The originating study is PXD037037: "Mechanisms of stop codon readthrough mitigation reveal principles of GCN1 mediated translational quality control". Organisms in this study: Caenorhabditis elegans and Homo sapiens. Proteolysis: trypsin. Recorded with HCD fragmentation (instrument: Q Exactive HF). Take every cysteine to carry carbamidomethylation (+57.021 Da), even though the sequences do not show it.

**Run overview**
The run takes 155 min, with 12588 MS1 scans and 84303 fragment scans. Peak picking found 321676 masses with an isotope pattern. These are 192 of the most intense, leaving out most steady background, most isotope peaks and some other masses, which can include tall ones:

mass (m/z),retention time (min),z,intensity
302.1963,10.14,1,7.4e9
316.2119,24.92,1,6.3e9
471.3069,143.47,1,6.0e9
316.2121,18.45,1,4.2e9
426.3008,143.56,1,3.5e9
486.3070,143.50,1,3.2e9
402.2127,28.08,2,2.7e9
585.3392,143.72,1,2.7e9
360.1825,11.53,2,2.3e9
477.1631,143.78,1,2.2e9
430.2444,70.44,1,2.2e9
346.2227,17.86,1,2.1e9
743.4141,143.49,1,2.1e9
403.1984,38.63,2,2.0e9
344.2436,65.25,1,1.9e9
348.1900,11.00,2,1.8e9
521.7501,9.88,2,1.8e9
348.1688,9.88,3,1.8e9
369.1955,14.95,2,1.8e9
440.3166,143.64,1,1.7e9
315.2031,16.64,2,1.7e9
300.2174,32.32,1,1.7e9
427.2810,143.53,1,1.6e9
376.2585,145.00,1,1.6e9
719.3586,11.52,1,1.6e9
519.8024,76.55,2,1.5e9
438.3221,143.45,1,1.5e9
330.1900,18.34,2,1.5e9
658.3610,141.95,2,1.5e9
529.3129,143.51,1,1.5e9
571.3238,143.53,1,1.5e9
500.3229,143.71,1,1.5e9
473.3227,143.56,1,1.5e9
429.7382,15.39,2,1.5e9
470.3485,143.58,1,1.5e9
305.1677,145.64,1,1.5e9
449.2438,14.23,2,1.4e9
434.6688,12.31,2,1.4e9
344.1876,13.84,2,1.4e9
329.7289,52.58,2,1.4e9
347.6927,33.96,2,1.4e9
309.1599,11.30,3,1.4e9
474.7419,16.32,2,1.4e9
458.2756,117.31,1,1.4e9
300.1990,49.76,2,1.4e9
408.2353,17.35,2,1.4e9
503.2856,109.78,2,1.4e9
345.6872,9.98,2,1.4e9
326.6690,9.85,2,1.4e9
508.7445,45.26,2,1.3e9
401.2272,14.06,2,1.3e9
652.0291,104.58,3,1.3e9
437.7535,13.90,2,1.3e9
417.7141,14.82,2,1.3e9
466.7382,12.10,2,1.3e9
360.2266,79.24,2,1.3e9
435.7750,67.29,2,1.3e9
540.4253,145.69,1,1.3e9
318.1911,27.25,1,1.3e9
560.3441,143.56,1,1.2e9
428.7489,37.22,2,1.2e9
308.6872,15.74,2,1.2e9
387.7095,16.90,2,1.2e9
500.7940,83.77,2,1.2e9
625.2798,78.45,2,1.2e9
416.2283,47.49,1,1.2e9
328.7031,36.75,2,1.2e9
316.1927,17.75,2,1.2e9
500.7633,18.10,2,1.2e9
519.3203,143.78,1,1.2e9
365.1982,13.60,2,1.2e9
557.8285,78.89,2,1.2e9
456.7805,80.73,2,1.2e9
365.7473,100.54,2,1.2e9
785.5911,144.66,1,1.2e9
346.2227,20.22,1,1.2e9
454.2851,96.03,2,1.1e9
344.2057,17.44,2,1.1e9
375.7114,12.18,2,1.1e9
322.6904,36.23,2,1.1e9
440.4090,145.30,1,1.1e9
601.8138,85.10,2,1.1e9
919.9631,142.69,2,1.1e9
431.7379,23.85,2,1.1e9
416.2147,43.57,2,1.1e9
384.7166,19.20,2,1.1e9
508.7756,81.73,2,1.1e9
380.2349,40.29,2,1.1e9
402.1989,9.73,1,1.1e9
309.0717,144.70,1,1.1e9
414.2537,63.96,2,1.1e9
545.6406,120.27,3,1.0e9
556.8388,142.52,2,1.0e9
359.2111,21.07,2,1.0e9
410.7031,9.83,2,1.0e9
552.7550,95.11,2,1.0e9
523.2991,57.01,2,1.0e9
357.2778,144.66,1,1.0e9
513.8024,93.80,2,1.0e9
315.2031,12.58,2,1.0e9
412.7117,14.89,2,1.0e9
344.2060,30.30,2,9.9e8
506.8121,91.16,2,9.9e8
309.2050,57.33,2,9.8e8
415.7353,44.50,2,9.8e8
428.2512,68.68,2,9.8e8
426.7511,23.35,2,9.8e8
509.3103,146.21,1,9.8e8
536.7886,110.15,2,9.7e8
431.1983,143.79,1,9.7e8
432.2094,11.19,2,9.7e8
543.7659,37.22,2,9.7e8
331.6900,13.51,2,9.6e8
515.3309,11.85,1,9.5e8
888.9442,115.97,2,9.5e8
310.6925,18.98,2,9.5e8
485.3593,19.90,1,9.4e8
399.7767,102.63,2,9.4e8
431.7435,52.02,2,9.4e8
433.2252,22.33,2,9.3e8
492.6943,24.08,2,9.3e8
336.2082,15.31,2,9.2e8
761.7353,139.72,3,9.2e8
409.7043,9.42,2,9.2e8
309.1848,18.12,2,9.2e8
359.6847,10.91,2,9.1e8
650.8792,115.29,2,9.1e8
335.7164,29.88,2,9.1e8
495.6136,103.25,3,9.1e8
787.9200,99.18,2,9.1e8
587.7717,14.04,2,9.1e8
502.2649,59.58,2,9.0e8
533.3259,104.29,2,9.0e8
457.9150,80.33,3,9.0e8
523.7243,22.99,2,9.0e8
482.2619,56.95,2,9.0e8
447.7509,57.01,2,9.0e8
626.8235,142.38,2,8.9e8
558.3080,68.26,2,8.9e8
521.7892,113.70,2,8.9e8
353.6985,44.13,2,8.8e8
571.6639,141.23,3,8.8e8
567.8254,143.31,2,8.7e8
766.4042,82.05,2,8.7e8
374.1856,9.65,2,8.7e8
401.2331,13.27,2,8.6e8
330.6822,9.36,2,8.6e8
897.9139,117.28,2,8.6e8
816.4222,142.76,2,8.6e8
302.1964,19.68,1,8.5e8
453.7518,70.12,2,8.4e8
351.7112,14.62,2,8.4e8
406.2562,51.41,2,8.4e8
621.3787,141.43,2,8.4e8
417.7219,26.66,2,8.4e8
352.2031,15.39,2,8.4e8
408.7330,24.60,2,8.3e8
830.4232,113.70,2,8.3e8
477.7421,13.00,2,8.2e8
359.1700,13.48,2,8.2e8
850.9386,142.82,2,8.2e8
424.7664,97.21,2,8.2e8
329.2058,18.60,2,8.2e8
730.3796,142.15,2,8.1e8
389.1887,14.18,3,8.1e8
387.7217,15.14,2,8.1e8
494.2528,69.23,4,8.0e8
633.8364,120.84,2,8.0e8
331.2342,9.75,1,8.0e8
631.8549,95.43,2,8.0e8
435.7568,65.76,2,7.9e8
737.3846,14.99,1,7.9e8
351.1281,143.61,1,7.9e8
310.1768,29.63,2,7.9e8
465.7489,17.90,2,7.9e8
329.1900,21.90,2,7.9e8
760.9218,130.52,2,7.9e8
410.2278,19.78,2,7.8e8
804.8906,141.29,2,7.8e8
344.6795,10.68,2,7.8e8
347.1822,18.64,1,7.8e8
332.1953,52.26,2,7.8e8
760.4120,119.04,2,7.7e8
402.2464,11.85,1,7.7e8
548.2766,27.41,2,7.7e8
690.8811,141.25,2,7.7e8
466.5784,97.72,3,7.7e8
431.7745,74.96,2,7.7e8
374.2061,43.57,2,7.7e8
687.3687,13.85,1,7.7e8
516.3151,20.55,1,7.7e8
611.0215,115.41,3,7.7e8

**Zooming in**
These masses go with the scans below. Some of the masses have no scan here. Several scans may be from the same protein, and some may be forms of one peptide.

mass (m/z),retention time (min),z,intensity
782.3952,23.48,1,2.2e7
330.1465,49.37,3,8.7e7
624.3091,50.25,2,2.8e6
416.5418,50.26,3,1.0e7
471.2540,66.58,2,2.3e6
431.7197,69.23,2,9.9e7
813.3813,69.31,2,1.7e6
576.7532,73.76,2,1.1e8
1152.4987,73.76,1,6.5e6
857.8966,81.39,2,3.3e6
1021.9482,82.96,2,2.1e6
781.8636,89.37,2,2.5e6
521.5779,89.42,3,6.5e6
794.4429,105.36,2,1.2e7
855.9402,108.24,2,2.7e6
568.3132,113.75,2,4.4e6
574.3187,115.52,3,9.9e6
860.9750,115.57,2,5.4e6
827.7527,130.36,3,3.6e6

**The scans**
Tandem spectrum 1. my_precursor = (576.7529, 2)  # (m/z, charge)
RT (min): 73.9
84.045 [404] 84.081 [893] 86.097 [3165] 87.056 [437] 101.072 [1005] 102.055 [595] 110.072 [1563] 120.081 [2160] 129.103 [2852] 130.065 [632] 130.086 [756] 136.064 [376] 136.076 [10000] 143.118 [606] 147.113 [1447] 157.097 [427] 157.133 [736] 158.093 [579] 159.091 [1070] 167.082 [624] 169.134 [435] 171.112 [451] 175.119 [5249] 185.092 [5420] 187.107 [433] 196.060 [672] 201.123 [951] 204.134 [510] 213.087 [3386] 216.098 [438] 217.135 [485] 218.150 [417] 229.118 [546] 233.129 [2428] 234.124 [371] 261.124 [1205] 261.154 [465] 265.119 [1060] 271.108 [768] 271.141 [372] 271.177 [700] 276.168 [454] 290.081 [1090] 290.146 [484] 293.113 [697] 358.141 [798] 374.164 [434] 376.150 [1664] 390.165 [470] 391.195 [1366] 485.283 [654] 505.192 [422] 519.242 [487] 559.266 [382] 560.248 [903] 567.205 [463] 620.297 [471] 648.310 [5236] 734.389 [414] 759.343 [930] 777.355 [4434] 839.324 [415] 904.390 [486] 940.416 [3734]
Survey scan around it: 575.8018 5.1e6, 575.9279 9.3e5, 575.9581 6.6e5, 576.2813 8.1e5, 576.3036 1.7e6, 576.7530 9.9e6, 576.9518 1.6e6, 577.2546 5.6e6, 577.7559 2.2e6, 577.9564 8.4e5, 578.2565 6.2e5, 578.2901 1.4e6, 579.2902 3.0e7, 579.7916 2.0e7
ID: DPYEAWTDR, very high
Source protein: NADH dehydrogenase [ubiquinone] 1 beta subcomplex subunit 8, mitochondrial (ndub-8, Q9XWJ5)
Fragment assignments:
84.045  immonium E-H2O
102.055  immonium E
136.076  immonium Y
158.093  y1-NH3
159.091  immonium W
175.119  y1
185.092  a2
213.087  b2
233.129  int. PY-CO
261.124  int. PY
265.119  int. YE-CO
290.146  y2
293.113  int. YE
358.141  b3-H2O
374.164  y3-NH3
376.150  b3
390.165  int. PYE
391.195  y3
505.192  b4
519.242  y8++
559.266  y4-H2O
560.248  y4-NH3
648.310  y5
759.343  y6-H2O
777.355  y6
940.416  y7

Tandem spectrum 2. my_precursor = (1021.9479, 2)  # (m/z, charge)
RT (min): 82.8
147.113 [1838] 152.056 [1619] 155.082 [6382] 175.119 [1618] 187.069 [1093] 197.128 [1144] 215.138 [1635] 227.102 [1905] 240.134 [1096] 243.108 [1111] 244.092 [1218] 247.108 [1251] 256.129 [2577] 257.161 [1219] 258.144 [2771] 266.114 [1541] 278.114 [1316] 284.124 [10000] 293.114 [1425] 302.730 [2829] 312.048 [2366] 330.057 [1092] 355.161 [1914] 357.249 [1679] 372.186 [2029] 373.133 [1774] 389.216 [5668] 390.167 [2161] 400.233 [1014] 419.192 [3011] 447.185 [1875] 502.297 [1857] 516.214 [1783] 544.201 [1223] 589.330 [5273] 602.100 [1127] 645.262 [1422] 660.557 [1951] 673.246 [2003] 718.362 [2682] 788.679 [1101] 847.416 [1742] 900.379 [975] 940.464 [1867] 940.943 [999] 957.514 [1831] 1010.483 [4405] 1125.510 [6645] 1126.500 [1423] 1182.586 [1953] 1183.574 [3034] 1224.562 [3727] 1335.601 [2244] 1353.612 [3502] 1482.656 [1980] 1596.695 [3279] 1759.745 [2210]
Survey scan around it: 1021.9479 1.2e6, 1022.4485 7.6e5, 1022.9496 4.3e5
ID: GPEYNEEVDYEESLNQK, very high
Source protein: Inosine/uridine-preferring nucleoside hydrolase domain-containing protein (CELE_F13H8.3, Q19431)
Fragment assignments:
147.113  y1
155.082  b2
227.102  int. PE
243.108  int. NQ
244.092  int. NE
256.129  a3
257.161  y2-H2O
258.144  y2-NH3
266.114  b3-H2O
278.114  int. YN
284.124  b3
293.114  int. EY
372.186  y3-NH3
373.133  int. NEE
389.216  y3
390.167  int. PEY
419.192  a4
447.185  b4
502.297  y4
544.201  b5-NH3
589.330  y5
673.246  b6-NH3
718.362  y6
847.416  y7
900.379  b8-H2O
1010.483  y8
1125.510  y9
1224.562  y10
1335.601  y11-H2O
1353.612  y11
1482.656  y12
1596.695  y13
1759.745  y14

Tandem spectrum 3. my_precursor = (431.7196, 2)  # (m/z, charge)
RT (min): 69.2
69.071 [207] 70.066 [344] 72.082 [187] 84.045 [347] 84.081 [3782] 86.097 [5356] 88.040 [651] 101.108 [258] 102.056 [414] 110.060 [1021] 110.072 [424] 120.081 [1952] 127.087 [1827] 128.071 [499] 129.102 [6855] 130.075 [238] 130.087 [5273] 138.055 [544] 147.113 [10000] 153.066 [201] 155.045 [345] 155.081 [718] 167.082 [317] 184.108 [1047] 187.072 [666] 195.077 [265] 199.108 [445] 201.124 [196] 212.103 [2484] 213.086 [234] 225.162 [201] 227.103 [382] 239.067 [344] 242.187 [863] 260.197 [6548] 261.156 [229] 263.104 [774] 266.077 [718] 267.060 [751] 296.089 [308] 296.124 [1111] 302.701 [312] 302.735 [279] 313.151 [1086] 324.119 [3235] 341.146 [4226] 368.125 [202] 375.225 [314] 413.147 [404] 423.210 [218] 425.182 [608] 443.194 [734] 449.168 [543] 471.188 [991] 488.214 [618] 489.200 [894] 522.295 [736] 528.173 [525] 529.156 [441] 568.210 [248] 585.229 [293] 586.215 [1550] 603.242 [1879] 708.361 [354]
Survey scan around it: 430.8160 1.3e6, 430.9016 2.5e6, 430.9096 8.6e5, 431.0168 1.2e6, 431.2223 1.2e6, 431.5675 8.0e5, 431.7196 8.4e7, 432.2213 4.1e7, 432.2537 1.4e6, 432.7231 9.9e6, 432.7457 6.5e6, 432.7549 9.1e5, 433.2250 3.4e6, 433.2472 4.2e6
ID: NEPFDIK, moderate; alternatively NPEFDIK, very low
Two adjacent residues could be the other way round.
Source protein: PNPLA domain-containing protein (ipla-5, Q9N5L3), if the peptide is right
Fragment assignments for the first candidate:
70.066  immonium P
84.045  immonium E-H2O
84.081  immonium K-NH3
86.097  immonium L/I
88.040  immonium D
101.108  immonium K
102.056  immonium E
120.081  immonium F
129.102  y1-H2O
130.087  y1-NH3
147.113  y1
199.108  int. EP-CO
227.103  int. EP
242.187  y2-H2O
260.197  y2
263.104  int. FD
313.151  a3
324.119  b3-NH3
341.146  b3
375.225  y3
423.210  p-NH3++
471.188  b4-NH3
488.214  b4
489.200  int. EPFD
522.295  y4
585.229  b5-H2O
586.215  b5-NH3
603.242  b5

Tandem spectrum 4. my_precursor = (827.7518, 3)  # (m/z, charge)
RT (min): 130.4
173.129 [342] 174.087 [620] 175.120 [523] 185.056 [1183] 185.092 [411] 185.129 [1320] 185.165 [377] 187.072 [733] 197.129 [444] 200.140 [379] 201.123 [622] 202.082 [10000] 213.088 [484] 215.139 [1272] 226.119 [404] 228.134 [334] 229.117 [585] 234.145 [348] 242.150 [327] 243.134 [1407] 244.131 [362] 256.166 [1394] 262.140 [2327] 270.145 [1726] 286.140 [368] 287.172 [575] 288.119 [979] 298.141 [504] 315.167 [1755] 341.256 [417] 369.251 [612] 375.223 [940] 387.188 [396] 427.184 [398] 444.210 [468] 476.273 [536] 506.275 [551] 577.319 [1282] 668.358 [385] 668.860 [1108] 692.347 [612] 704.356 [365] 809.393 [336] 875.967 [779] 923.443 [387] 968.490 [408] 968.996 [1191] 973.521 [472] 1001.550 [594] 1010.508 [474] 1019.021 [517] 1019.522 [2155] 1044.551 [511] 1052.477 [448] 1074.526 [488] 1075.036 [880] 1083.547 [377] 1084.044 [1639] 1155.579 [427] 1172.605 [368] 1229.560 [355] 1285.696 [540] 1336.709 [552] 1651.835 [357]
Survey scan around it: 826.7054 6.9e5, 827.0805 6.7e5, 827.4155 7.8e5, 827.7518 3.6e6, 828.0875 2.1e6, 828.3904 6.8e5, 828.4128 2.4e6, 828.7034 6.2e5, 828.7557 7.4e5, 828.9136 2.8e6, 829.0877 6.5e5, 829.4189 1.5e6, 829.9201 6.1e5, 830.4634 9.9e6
ID: SNIETGEVSLDYRP(ox)VIDTTLDK, very low
Source protein: Succinate dehydrogenase [ubiquinone] flavoprotein subunit, mitochondrial (sdha-1, Q09508), if the peptide is right
Fragment assignments:
173.129  int. SL-CO
174.087  a2
185.056  b2-NH3
187.072  int. GE
197.129  int. TL-H2O
200.140  int. NI-CO
201.123  int. SL
202.082  b2
215.139  int. TL
228.134  int. NI
229.117  int. EV
243.134  int. IE
244.131  y2-H2O
262.140  y2
286.140  int. GEV
287.172  a3
288.119  int. ETG
298.141  b3-NH3
315.167  b3
375.223  y3
387.188  int. TGEV
427.184  b4-NH3
444.210  b4
476.273  y4
577.319  y5
668.860  y11++
692.347  y6
875.967  y15++
968.996  y17++
1010.508  y18-H2O++
1019.522  y18++
1075.036  y19-H2O++
1084.044  y19++
1336.709  y11

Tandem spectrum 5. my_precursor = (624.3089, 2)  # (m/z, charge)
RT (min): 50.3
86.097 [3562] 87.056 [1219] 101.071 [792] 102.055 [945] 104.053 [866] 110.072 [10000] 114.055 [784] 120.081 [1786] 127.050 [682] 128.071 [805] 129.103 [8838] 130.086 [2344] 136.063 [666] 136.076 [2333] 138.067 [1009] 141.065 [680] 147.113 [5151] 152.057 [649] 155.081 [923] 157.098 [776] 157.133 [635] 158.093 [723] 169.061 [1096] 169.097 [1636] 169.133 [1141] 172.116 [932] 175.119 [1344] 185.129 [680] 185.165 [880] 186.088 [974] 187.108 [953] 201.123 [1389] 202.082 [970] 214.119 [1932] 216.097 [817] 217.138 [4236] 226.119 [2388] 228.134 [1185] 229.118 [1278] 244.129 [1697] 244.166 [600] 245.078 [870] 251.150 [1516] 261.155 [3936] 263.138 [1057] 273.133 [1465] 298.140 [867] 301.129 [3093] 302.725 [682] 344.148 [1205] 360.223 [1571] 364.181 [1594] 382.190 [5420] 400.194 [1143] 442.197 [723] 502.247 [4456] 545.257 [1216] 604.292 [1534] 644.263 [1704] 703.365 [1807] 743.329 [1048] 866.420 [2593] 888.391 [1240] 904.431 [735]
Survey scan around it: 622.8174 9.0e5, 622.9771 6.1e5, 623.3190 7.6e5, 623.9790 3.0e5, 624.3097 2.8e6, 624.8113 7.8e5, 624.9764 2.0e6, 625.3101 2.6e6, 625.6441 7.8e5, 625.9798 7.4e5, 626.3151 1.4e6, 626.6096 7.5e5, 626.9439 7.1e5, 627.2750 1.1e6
ID: MLHYVEDVNK, very high
Source protein: Eukaryotic translation initiation factor 3 subunit F (eif-3.F, Q18967)
Fragment assignments:
86.097  immonium L/I
87.056  immonium N
102.055  immonium E
104.053  immonium M
110.072  immonium H
129.103  y1-H2O
130.086  y1-NH3
136.076  immonium Y
147.113  y1
201.123  int. VE-CO
214.119  int. VN
217.138  a2
229.118  int. VE
244.129  y2-NH3
245.078  int. ED
251.150  int. LH
261.155  y2
263.138  int. YV
273.133  int. HY-CO
301.129  int. HY
360.223  y3
364.181  b3-H2O
382.190  b3
502.247  y8++
545.257  b4
604.292  y5
703.365  y6
866.420  y7
888.391  b7

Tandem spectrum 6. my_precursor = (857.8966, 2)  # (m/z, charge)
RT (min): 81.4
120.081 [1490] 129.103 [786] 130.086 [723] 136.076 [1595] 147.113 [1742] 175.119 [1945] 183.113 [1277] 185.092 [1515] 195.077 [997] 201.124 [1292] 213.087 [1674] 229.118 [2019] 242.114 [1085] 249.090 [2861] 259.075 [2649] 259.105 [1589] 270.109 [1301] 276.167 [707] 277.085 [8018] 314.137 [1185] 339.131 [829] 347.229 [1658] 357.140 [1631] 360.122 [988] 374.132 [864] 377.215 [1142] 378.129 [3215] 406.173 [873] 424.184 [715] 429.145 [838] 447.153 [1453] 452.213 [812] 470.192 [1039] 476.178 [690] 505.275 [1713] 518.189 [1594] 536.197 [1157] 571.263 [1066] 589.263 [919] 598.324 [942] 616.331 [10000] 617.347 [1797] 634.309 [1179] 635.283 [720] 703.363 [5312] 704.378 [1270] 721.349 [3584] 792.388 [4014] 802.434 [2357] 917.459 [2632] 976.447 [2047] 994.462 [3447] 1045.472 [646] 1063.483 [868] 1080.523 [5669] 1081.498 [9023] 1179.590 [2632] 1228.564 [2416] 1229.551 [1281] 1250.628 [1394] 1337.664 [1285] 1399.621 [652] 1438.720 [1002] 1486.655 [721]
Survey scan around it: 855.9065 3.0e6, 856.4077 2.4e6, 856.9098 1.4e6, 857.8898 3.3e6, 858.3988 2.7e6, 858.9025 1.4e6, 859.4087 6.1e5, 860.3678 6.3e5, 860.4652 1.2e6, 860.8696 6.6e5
ID: M(ox)ETSAVYDVSPGDSIK, very high
Source protein: CUB-like domain-containing protein (dct-17, O02360)
Fragment assignments:
129.103  y1-H2O
130.086  y1-NH3
136.076  immonium Y
147.113  y1
183.113  int. SI-H2O
185.092  int. SP
201.124  int. SI
213.087  b2-CH4SO
242.114  int. SPG
249.090  a2
259.075  b2-H2O
270.109  int. PGD
277.085  b2
314.137  b3-CH4SO
347.229  y3
357.140  int. SPGD
360.122  b3-H2O
447.153  b4-H2O
518.189  b5-H2O
536.197  b5
598.324  y6-H2O
616.331  y6
703.363  y7
802.434  y8
917.459  y9
1080.523  y10
1179.590  y11
1250.628  y12
1337.664  y13
1438.720  y14

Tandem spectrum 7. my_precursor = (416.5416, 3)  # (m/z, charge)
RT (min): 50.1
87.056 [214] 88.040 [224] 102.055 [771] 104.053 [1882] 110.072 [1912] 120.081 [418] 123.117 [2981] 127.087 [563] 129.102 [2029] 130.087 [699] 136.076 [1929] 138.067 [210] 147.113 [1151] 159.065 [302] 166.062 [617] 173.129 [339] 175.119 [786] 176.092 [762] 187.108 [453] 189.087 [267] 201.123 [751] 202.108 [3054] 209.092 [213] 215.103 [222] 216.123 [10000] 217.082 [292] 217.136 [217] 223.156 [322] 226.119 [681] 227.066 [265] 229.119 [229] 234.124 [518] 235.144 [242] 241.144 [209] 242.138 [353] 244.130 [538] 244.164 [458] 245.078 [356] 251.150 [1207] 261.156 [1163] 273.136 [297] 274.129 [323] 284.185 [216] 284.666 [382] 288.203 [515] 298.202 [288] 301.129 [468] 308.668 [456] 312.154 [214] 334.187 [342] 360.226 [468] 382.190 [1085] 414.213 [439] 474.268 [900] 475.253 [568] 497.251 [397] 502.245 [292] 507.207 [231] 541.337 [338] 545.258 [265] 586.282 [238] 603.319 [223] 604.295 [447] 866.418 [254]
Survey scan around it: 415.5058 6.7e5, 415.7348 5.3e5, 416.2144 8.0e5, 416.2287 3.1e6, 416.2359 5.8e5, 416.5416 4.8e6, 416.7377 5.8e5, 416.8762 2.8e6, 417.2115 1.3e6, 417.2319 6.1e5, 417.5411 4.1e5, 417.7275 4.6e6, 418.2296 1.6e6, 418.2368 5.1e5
The same neutral mass as scan 5, at another charge and at about the same time. Recurring here: scan 5's b3, b4, y1, y2, y3, y5, y7 and y8++.
ID: MLHYVEDVNK, very high
Source protein: Eukaryotic translation initiation factor 3 subunit F (eif-3.F, Q18967)
Fragment assignments:
87.056  immonium N
88.040  immonium D
102.055  immonium E
104.053  immonium M
110.072  immonium H
129.102  y1-H2O
130.087  y1-NH3
136.076  immonium Y
147.113  y1
217.136  a2
244.130  y2-NH3
261.156  y2
273.136  b4++
360.226  y3
382.190  b3
414.213  int. LHY
475.253  y4
502.245  y8++
507.207  int. YVED
545.258  b4
586.282  y5-H2O
604.295  y5
866.418  y7

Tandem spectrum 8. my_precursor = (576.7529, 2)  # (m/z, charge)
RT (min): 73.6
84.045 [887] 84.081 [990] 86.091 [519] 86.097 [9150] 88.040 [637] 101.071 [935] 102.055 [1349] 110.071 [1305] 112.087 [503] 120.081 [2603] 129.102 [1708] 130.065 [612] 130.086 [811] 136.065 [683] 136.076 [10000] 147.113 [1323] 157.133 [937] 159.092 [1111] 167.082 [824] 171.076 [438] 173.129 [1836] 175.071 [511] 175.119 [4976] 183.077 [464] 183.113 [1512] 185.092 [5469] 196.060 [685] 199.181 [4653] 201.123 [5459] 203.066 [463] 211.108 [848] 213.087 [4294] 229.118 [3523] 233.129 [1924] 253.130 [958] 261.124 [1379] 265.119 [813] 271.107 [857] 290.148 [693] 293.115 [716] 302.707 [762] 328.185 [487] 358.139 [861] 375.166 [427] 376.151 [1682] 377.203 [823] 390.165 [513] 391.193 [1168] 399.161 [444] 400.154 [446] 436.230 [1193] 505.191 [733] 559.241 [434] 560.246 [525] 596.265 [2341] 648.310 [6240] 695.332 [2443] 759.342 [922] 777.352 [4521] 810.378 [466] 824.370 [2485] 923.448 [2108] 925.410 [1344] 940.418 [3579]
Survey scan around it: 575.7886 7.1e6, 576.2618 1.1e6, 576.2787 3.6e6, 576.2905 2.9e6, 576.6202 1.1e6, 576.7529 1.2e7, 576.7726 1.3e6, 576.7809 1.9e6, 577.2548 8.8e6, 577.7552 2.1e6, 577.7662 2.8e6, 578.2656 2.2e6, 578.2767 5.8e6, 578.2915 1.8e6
The same precursor as scan 1 and at about the same time. Shared peaks include that scan's b3, b4, y1, y2, y3, y5, y6 and y7.
ID: DPYEAWTDR, very high
Source protein: NADH dehydrogenase [ubiquinone] 1 beta subcomplex subunit 8, mitochondrial (ndub-8, Q9XWJ5)
Fragment assignments:
84.045  immonium E-H2O
88.040  a1
102.055  immonium E
112.087  immonium R-NH3
136.076  immonium Y
159.092  immonium W
175.119  y1
185.092  a2
213.087  b2
233.129  int. PY-CO
261.124  int. PY
265.119  int. YE-CO
290.148  y2
293.115  int. YE
358.139  b3-H2O
376.151  b3
390.165  int. PYE
391.193  y3
505.191  b4
560.246  y4-NH3
648.310  y5
759.342  y6-H2O
777.352  y6
940.418  y7

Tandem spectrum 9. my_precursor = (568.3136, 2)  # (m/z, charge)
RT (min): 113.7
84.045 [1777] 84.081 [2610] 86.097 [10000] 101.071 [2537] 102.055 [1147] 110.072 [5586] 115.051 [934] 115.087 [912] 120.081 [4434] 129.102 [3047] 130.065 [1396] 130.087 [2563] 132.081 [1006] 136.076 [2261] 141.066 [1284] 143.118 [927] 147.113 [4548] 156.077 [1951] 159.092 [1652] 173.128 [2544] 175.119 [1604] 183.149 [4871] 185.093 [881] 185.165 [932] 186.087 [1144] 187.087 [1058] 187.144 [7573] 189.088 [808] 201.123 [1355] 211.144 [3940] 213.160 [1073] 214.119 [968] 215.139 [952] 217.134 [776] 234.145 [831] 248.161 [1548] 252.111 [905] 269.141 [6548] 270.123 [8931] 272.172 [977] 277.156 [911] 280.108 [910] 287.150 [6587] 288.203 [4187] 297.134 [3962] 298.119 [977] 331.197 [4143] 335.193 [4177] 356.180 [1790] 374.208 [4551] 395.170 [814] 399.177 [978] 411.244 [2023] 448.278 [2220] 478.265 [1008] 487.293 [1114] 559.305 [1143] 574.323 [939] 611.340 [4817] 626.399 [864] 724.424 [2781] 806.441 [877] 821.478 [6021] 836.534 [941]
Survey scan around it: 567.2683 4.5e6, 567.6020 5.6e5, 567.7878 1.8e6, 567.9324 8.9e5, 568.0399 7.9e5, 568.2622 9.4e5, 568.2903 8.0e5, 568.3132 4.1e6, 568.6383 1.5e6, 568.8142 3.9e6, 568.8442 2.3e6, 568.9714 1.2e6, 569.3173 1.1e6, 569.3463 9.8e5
ID: QWPLYLSTK, very high
Source protein: Isocitrate dehydrogenase [NADP] (idh-2, O17643)
Fragment assignments:
84.045  immonium Q-NH3
84.081  immonium K-NH3
86.097  immonium L/I
101.071  a1
129.102  y1-H2O
130.087  y1-NH3
136.076  immonium Y
147.113  y1
159.092  immonium W
248.161  y2
287.150  a2
297.134  b2-H2O
298.119  b2-NH3
335.193  y3
374.208  int. PLY
395.170  b3-NH3
411.244  y7++
448.278  y4
487.293  int. PLYL
559.305  p-H2O++
574.323  int. PLYLS
611.340  y5
724.424  y6
821.478  y7
Likely co-fragmented peptide: GGATVFNHLGTAVFPSK [z=3] - b2 115.051, b3 186.087, y2 234.145, y3 331.197, y4 478.265, y8 806.441

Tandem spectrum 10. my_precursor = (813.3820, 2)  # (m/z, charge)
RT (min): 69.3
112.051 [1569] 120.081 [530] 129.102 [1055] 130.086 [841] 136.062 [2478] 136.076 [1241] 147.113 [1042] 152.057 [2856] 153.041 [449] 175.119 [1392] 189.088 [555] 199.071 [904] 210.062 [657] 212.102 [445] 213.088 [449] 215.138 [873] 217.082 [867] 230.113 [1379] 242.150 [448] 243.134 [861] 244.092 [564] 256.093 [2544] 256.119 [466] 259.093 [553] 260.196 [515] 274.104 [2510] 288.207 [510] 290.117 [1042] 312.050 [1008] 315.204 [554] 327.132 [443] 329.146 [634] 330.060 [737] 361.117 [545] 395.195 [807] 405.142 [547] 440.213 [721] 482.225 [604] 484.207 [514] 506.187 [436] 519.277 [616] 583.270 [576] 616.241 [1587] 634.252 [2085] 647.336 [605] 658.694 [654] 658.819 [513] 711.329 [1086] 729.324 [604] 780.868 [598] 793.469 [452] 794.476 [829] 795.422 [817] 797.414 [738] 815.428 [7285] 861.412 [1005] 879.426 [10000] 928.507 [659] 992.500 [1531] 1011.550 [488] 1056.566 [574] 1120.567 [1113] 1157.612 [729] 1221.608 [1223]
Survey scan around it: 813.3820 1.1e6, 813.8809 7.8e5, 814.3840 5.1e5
ID: DTGMTGAIPAGATSM(ox)TK, very high
Source protein: CUB-like domain-containing protein (dct-17, O02360)
Fragment assignments:
129.102  y1-H2O
130.086  y1-NH3
147.113  y1
189.088  a2
199.071  b2-H2O
212.102  int. TGA-H2O
217.082  b2
230.113  int. TGA
242.150  int. GAI
256.093  b3-H2O
274.104  b3
290.117  int. TGM
395.195  y3
405.142  b4
440.213  y9++
482.225  y4
506.187  b5
519.277  y5-CH4SO
583.270  y5
616.241  b7-H2O
634.252  b7
647.336  y7-CH4SO
711.329  y7
729.324  b8-H2O
861.412  y9-H2O
879.426  y9
928.507  y10-CH4SO
992.500  y10
1056.566  y12-CH4SO
1120.567  y12
1157.612  y13-CH4SO
1221.608  y13

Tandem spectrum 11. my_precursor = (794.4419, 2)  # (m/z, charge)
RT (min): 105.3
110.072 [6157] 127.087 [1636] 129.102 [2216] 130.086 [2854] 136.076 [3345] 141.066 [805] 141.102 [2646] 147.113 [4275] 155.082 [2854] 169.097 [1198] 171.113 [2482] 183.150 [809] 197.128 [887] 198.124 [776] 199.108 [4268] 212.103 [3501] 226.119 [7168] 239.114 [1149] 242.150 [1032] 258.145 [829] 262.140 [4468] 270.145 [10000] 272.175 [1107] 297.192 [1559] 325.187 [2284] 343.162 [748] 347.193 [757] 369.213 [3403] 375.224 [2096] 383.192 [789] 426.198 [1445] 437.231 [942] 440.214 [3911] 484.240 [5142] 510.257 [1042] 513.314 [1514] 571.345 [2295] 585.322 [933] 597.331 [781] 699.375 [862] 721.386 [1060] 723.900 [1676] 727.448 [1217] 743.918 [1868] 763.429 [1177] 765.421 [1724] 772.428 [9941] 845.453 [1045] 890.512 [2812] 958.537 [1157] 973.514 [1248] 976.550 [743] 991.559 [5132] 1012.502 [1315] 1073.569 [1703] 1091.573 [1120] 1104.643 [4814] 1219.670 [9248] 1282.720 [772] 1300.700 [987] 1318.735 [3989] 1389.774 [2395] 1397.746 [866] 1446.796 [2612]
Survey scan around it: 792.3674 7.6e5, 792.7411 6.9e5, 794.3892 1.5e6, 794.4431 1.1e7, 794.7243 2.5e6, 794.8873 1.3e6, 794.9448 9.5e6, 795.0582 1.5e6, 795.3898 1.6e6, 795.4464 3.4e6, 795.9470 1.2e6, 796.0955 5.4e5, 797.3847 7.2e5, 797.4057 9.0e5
ID: not identified

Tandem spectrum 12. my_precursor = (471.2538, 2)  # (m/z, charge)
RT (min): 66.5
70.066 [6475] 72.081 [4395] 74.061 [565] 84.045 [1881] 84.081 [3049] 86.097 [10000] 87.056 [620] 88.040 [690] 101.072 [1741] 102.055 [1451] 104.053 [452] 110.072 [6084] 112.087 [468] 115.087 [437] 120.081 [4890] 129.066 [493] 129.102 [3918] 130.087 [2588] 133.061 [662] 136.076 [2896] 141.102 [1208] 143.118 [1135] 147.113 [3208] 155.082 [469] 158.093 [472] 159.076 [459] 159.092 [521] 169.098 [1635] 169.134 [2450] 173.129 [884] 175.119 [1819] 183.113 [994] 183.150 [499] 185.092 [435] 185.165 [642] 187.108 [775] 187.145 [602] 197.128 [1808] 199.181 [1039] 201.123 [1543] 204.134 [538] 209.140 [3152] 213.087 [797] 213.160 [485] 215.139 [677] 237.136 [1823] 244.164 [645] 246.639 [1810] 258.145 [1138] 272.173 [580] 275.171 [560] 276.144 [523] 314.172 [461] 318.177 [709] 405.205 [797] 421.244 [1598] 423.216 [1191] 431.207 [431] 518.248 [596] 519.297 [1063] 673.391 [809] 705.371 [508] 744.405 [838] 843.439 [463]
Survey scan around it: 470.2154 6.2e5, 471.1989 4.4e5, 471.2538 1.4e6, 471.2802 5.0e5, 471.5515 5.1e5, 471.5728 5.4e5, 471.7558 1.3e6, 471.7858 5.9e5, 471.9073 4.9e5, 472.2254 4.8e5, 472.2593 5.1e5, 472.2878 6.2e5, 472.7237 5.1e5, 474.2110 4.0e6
ID: HVWPFQK, high
Source protein: Bromodomain-containing protein bet-1 (bet-1, Q95Y80)
Fragment assignments:
70.066  immonium P
72.081  immonium V
84.045  immonium Q-NH3
84.081  immonium K-NH3
101.072  immonium Q
110.072  immonium H
120.081  immonium F
129.102  y1-H2O
130.087  y1-NH3
147.113  y1
159.092  immonium W
209.140  a2
237.136  b2
258.145  y2-NH3
275.171  y2
405.205  b3-H2O
423.216  b3
431.207  int. WPF
519.297  y4
705.371  y5

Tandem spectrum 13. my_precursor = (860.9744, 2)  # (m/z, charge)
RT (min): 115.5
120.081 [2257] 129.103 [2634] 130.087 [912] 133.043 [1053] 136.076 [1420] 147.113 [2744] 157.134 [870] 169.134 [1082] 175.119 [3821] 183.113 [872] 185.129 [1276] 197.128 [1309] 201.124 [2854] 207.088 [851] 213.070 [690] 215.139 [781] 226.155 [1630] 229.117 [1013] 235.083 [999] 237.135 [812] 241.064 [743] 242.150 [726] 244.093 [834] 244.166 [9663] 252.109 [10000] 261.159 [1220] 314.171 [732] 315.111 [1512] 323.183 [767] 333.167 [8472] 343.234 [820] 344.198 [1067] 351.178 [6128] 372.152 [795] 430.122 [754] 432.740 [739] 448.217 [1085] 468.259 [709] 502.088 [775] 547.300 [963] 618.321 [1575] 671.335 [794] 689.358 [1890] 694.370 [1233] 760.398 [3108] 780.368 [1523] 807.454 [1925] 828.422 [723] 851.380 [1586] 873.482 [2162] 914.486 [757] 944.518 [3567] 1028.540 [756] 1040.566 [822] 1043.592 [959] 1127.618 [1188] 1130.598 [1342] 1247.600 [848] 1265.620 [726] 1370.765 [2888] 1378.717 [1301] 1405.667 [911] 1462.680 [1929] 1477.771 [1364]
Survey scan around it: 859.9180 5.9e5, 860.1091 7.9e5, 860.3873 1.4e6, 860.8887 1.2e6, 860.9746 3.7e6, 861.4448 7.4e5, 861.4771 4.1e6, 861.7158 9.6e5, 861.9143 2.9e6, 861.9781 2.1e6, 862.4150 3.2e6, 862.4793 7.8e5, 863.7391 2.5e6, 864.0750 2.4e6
ID: HNVPVFIGAQDSLVPK, very high
Source protein: Inosine/uridine-preferring nucleoside hydrolase domain-containing protein (CELE_F13H8.3, Q19431)
Fragment assignments:
120.081  immonium F
129.103  y1-H2O
130.087  y1-NH3
147.113  y1
169.134  int. VP-CO
183.113  int. SL-H2O
197.128  int. VP
201.124  int. SL
226.155  y2-H2O
235.083  b2-NH3
242.150  int. IGA
244.093  int. QD
244.166  y2
252.109  b2
261.159  int. FI
323.183  a3
333.167  b3-H2O
343.234  y3
344.198  int. PVF
351.178  b3
372.152  int. GAQD
432.740  b8++
468.259  b9++
547.300  b5
694.370  b6
807.454  b7
914.486  y9
1265.620  b12
1370.765  y13
1378.717  b13
1477.771  b14

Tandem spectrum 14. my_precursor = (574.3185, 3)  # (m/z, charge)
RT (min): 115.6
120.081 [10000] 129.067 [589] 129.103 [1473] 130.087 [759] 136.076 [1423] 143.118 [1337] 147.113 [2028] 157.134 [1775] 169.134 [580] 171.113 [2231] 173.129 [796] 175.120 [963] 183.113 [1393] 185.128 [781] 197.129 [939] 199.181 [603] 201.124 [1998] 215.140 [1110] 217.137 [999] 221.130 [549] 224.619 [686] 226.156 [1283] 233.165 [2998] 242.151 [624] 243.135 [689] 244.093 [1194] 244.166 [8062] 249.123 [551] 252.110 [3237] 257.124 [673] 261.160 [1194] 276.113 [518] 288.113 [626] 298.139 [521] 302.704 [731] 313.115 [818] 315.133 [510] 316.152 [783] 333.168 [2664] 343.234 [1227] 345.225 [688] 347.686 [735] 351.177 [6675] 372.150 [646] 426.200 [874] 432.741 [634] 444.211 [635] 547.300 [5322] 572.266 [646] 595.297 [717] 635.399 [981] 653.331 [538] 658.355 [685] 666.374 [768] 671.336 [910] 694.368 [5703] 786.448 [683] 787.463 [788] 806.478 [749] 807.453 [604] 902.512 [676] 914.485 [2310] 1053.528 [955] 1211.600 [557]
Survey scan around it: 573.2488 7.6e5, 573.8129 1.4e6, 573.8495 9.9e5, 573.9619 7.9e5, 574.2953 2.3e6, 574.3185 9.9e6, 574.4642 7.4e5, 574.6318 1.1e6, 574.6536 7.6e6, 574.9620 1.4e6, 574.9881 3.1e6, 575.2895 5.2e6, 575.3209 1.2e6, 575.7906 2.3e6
Same neutral mass as scan 13, in a different charge state and at about the same time. Shared peaks include that scan's b3, b5, b6, b7, b8++, y1, y2 and y3.
ID: HNVPVFIGAQDSLVPK, very high
Source protein: Inosine/uridine-preferring nucleoside hydrolase domain-containing protein (CELE_F13H8.3, Q19431)
Fragment assignments:
120.081  immonium F
129.067  int. GA
129.103  y1-H2O
130.087  y1-NH3
143.118  int. IG-CO
147.113  y1
169.134  int. VP-CO
171.113  int. IG
173.129  int. SL-CO
183.113  int. SL-H2O
197.129  int. VP
201.124  int. SL
224.619  b4++
226.156  y2-H2O
233.165  int. FI-CO
242.151  int. IGA
244.093  int. QD
244.166  y2
252.110  b2
257.124  int. GAQ
261.160  int. FI
298.139  int. DSL-H2O
315.133  int. AQD
316.152  int. DSL
333.168  b3-H2O
343.234  y3
347.686  b6++
351.177  b3
372.150  int. GAQD
432.741  b8++
444.211  int. QDSL
547.300  b5
666.374  a6
694.368  b6
807.453  b7

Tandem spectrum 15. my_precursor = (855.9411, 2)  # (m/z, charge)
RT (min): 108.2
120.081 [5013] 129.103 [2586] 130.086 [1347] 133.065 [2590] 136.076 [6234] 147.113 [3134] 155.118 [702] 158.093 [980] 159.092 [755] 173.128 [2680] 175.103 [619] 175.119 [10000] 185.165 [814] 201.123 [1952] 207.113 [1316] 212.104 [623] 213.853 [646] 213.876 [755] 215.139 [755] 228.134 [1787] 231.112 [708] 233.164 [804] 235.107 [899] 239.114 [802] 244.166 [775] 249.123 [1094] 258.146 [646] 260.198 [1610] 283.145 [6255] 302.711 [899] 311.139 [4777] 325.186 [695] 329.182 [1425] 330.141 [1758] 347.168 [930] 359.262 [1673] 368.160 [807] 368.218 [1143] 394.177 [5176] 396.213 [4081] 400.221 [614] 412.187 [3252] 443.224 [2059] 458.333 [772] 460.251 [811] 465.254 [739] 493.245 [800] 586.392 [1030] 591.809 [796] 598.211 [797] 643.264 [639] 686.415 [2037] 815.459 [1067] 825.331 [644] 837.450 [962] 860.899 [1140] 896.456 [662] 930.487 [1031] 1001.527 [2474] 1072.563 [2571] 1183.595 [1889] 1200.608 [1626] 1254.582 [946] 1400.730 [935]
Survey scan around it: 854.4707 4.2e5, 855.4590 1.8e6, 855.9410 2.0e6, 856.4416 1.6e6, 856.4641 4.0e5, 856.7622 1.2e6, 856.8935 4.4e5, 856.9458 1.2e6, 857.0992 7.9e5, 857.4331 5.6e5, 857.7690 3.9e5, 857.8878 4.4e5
ID: YFTVQAADNDQVVLK, very high
Source protein: CUB-like domain-containing protein (dct-17, O02360)
Fragment assignments:
120.081  immonium F
129.103  y1-H2O
130.086  y1-NH3
136.076  immonium Y
147.113  y1
173.128  int. TV-CO
201.123  int. TV
228.134  int. VQ
231.112  int. FT-H2O
249.123  int. FT
260.198  y2
283.145  a2
311.139  b2
329.182  int. TVQ
359.262  y3
394.177  b3-H2O
400.221  int. TVQA
412.187  b3
458.333  y4
493.245  b4-H2O
586.392  y5
591.809  y11-H2O++
815.459  y7
930.487  y8
1001.527  y9
1072.563  y10
1183.595  y11-NH3
1200.608  y11
1400.730  y13

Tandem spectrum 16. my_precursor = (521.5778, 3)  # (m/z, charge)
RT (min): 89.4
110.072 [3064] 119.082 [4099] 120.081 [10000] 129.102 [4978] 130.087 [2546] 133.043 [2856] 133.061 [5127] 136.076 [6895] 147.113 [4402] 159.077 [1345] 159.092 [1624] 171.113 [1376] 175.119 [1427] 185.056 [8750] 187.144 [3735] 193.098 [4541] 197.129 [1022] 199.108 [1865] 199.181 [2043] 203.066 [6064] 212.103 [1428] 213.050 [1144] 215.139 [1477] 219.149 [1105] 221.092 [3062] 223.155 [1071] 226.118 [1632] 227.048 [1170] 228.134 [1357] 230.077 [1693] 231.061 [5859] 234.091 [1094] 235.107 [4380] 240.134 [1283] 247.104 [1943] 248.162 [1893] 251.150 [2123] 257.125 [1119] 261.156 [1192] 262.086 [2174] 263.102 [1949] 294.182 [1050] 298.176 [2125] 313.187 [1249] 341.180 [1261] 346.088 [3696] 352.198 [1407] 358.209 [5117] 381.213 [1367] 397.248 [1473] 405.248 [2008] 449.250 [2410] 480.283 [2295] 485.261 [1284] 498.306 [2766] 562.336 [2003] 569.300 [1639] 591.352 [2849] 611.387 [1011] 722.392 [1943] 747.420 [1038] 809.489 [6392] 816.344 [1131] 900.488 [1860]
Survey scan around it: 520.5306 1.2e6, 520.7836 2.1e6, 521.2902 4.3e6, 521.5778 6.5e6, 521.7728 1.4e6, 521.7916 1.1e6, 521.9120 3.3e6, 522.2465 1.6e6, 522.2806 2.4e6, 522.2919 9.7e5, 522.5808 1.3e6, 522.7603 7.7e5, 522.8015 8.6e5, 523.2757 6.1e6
ID: DDDFTCPTIHITK, very high
Source protein: CUB-like domain-containing protein (dct-17, O02360)
Fragment assignments:
110.072  immonium H
120.081  immonium F
129.102  y1-H2O
130.087  y1-NH3
133.043  immonium C(cam)
147.113  y1
203.066  a2
213.050  b2-H2O
231.061  b2
248.162  y2
346.088  b3
352.198  int. TIH
405.248  y7++
449.250  int. PTIH
485.261  y8++
498.306  y4
562.336  int. PTIHI
611.387  y5
809.489  y7

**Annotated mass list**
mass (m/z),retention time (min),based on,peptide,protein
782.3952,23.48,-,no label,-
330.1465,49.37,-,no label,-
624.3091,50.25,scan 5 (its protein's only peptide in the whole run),MLHYVEDVNK,eif-3.F (rests on one peptide)
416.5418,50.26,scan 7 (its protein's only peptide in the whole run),MLHYVEDVNK,eif-3.F (rests on one peptide)
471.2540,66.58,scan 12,HVWPFQK,bet-1
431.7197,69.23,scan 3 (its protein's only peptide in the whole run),NEPFDIK (uncertain),"ipla-5, if the peptide is right (rests on one peptide)"
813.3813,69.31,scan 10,DTGMTGAIPAGATSM(ox)TK,dct-17
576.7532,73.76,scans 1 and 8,DPYEAWTDR,ndub-8
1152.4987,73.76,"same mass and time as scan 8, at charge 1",DPYEAWTDR,ndub-8
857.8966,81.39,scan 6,M(ox)ETSAVYDVSPGDSIK,dct-17
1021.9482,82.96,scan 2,GPEYNEEVDYEESLNQK,Inosine/uridine-preferring nucleoside hydrolase domain-containing protein (Q19431)
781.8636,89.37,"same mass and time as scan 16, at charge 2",DDDFTCPTIHITK,dct-17
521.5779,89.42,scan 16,DDDFTCPTIHITK,dct-17
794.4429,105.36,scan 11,no label,-
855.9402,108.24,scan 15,YFTVQAADNDQVVLK,dct-17
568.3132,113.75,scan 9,QWPLYLSTK,idh-2
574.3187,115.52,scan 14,HNVPVFIGAQDSLVPK,Inosine/uridine-preferring nucleoside hydrolase domain-containing protein (Q19431)
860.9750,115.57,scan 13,HNVPVFIGAQDSLVPK,Inosine/uridine-preferring nucleoside hydrolase domain-containing protein (Q19431)
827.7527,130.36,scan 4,SNIETGEVSLDYRP(ox)VIDTTLDK (only a guess),"sdha-1, if the peptide is right"

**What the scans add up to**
- Scans 2, 13 and 14: 2 peptides of Inosine/uridine-preferring nucleoside hydrolase domain-containing protein (CELE_F13H8.3, Q19431). These scans cover residues 79-94 and 225-241 of its 374 residues.
- Scans 6, 10, 15 and 16: 4 peptides of CUB-like domain-containing protein (dct-17, O02360). These scans cover residues 22-51, 72-87 and 154-168 of its 739 residues.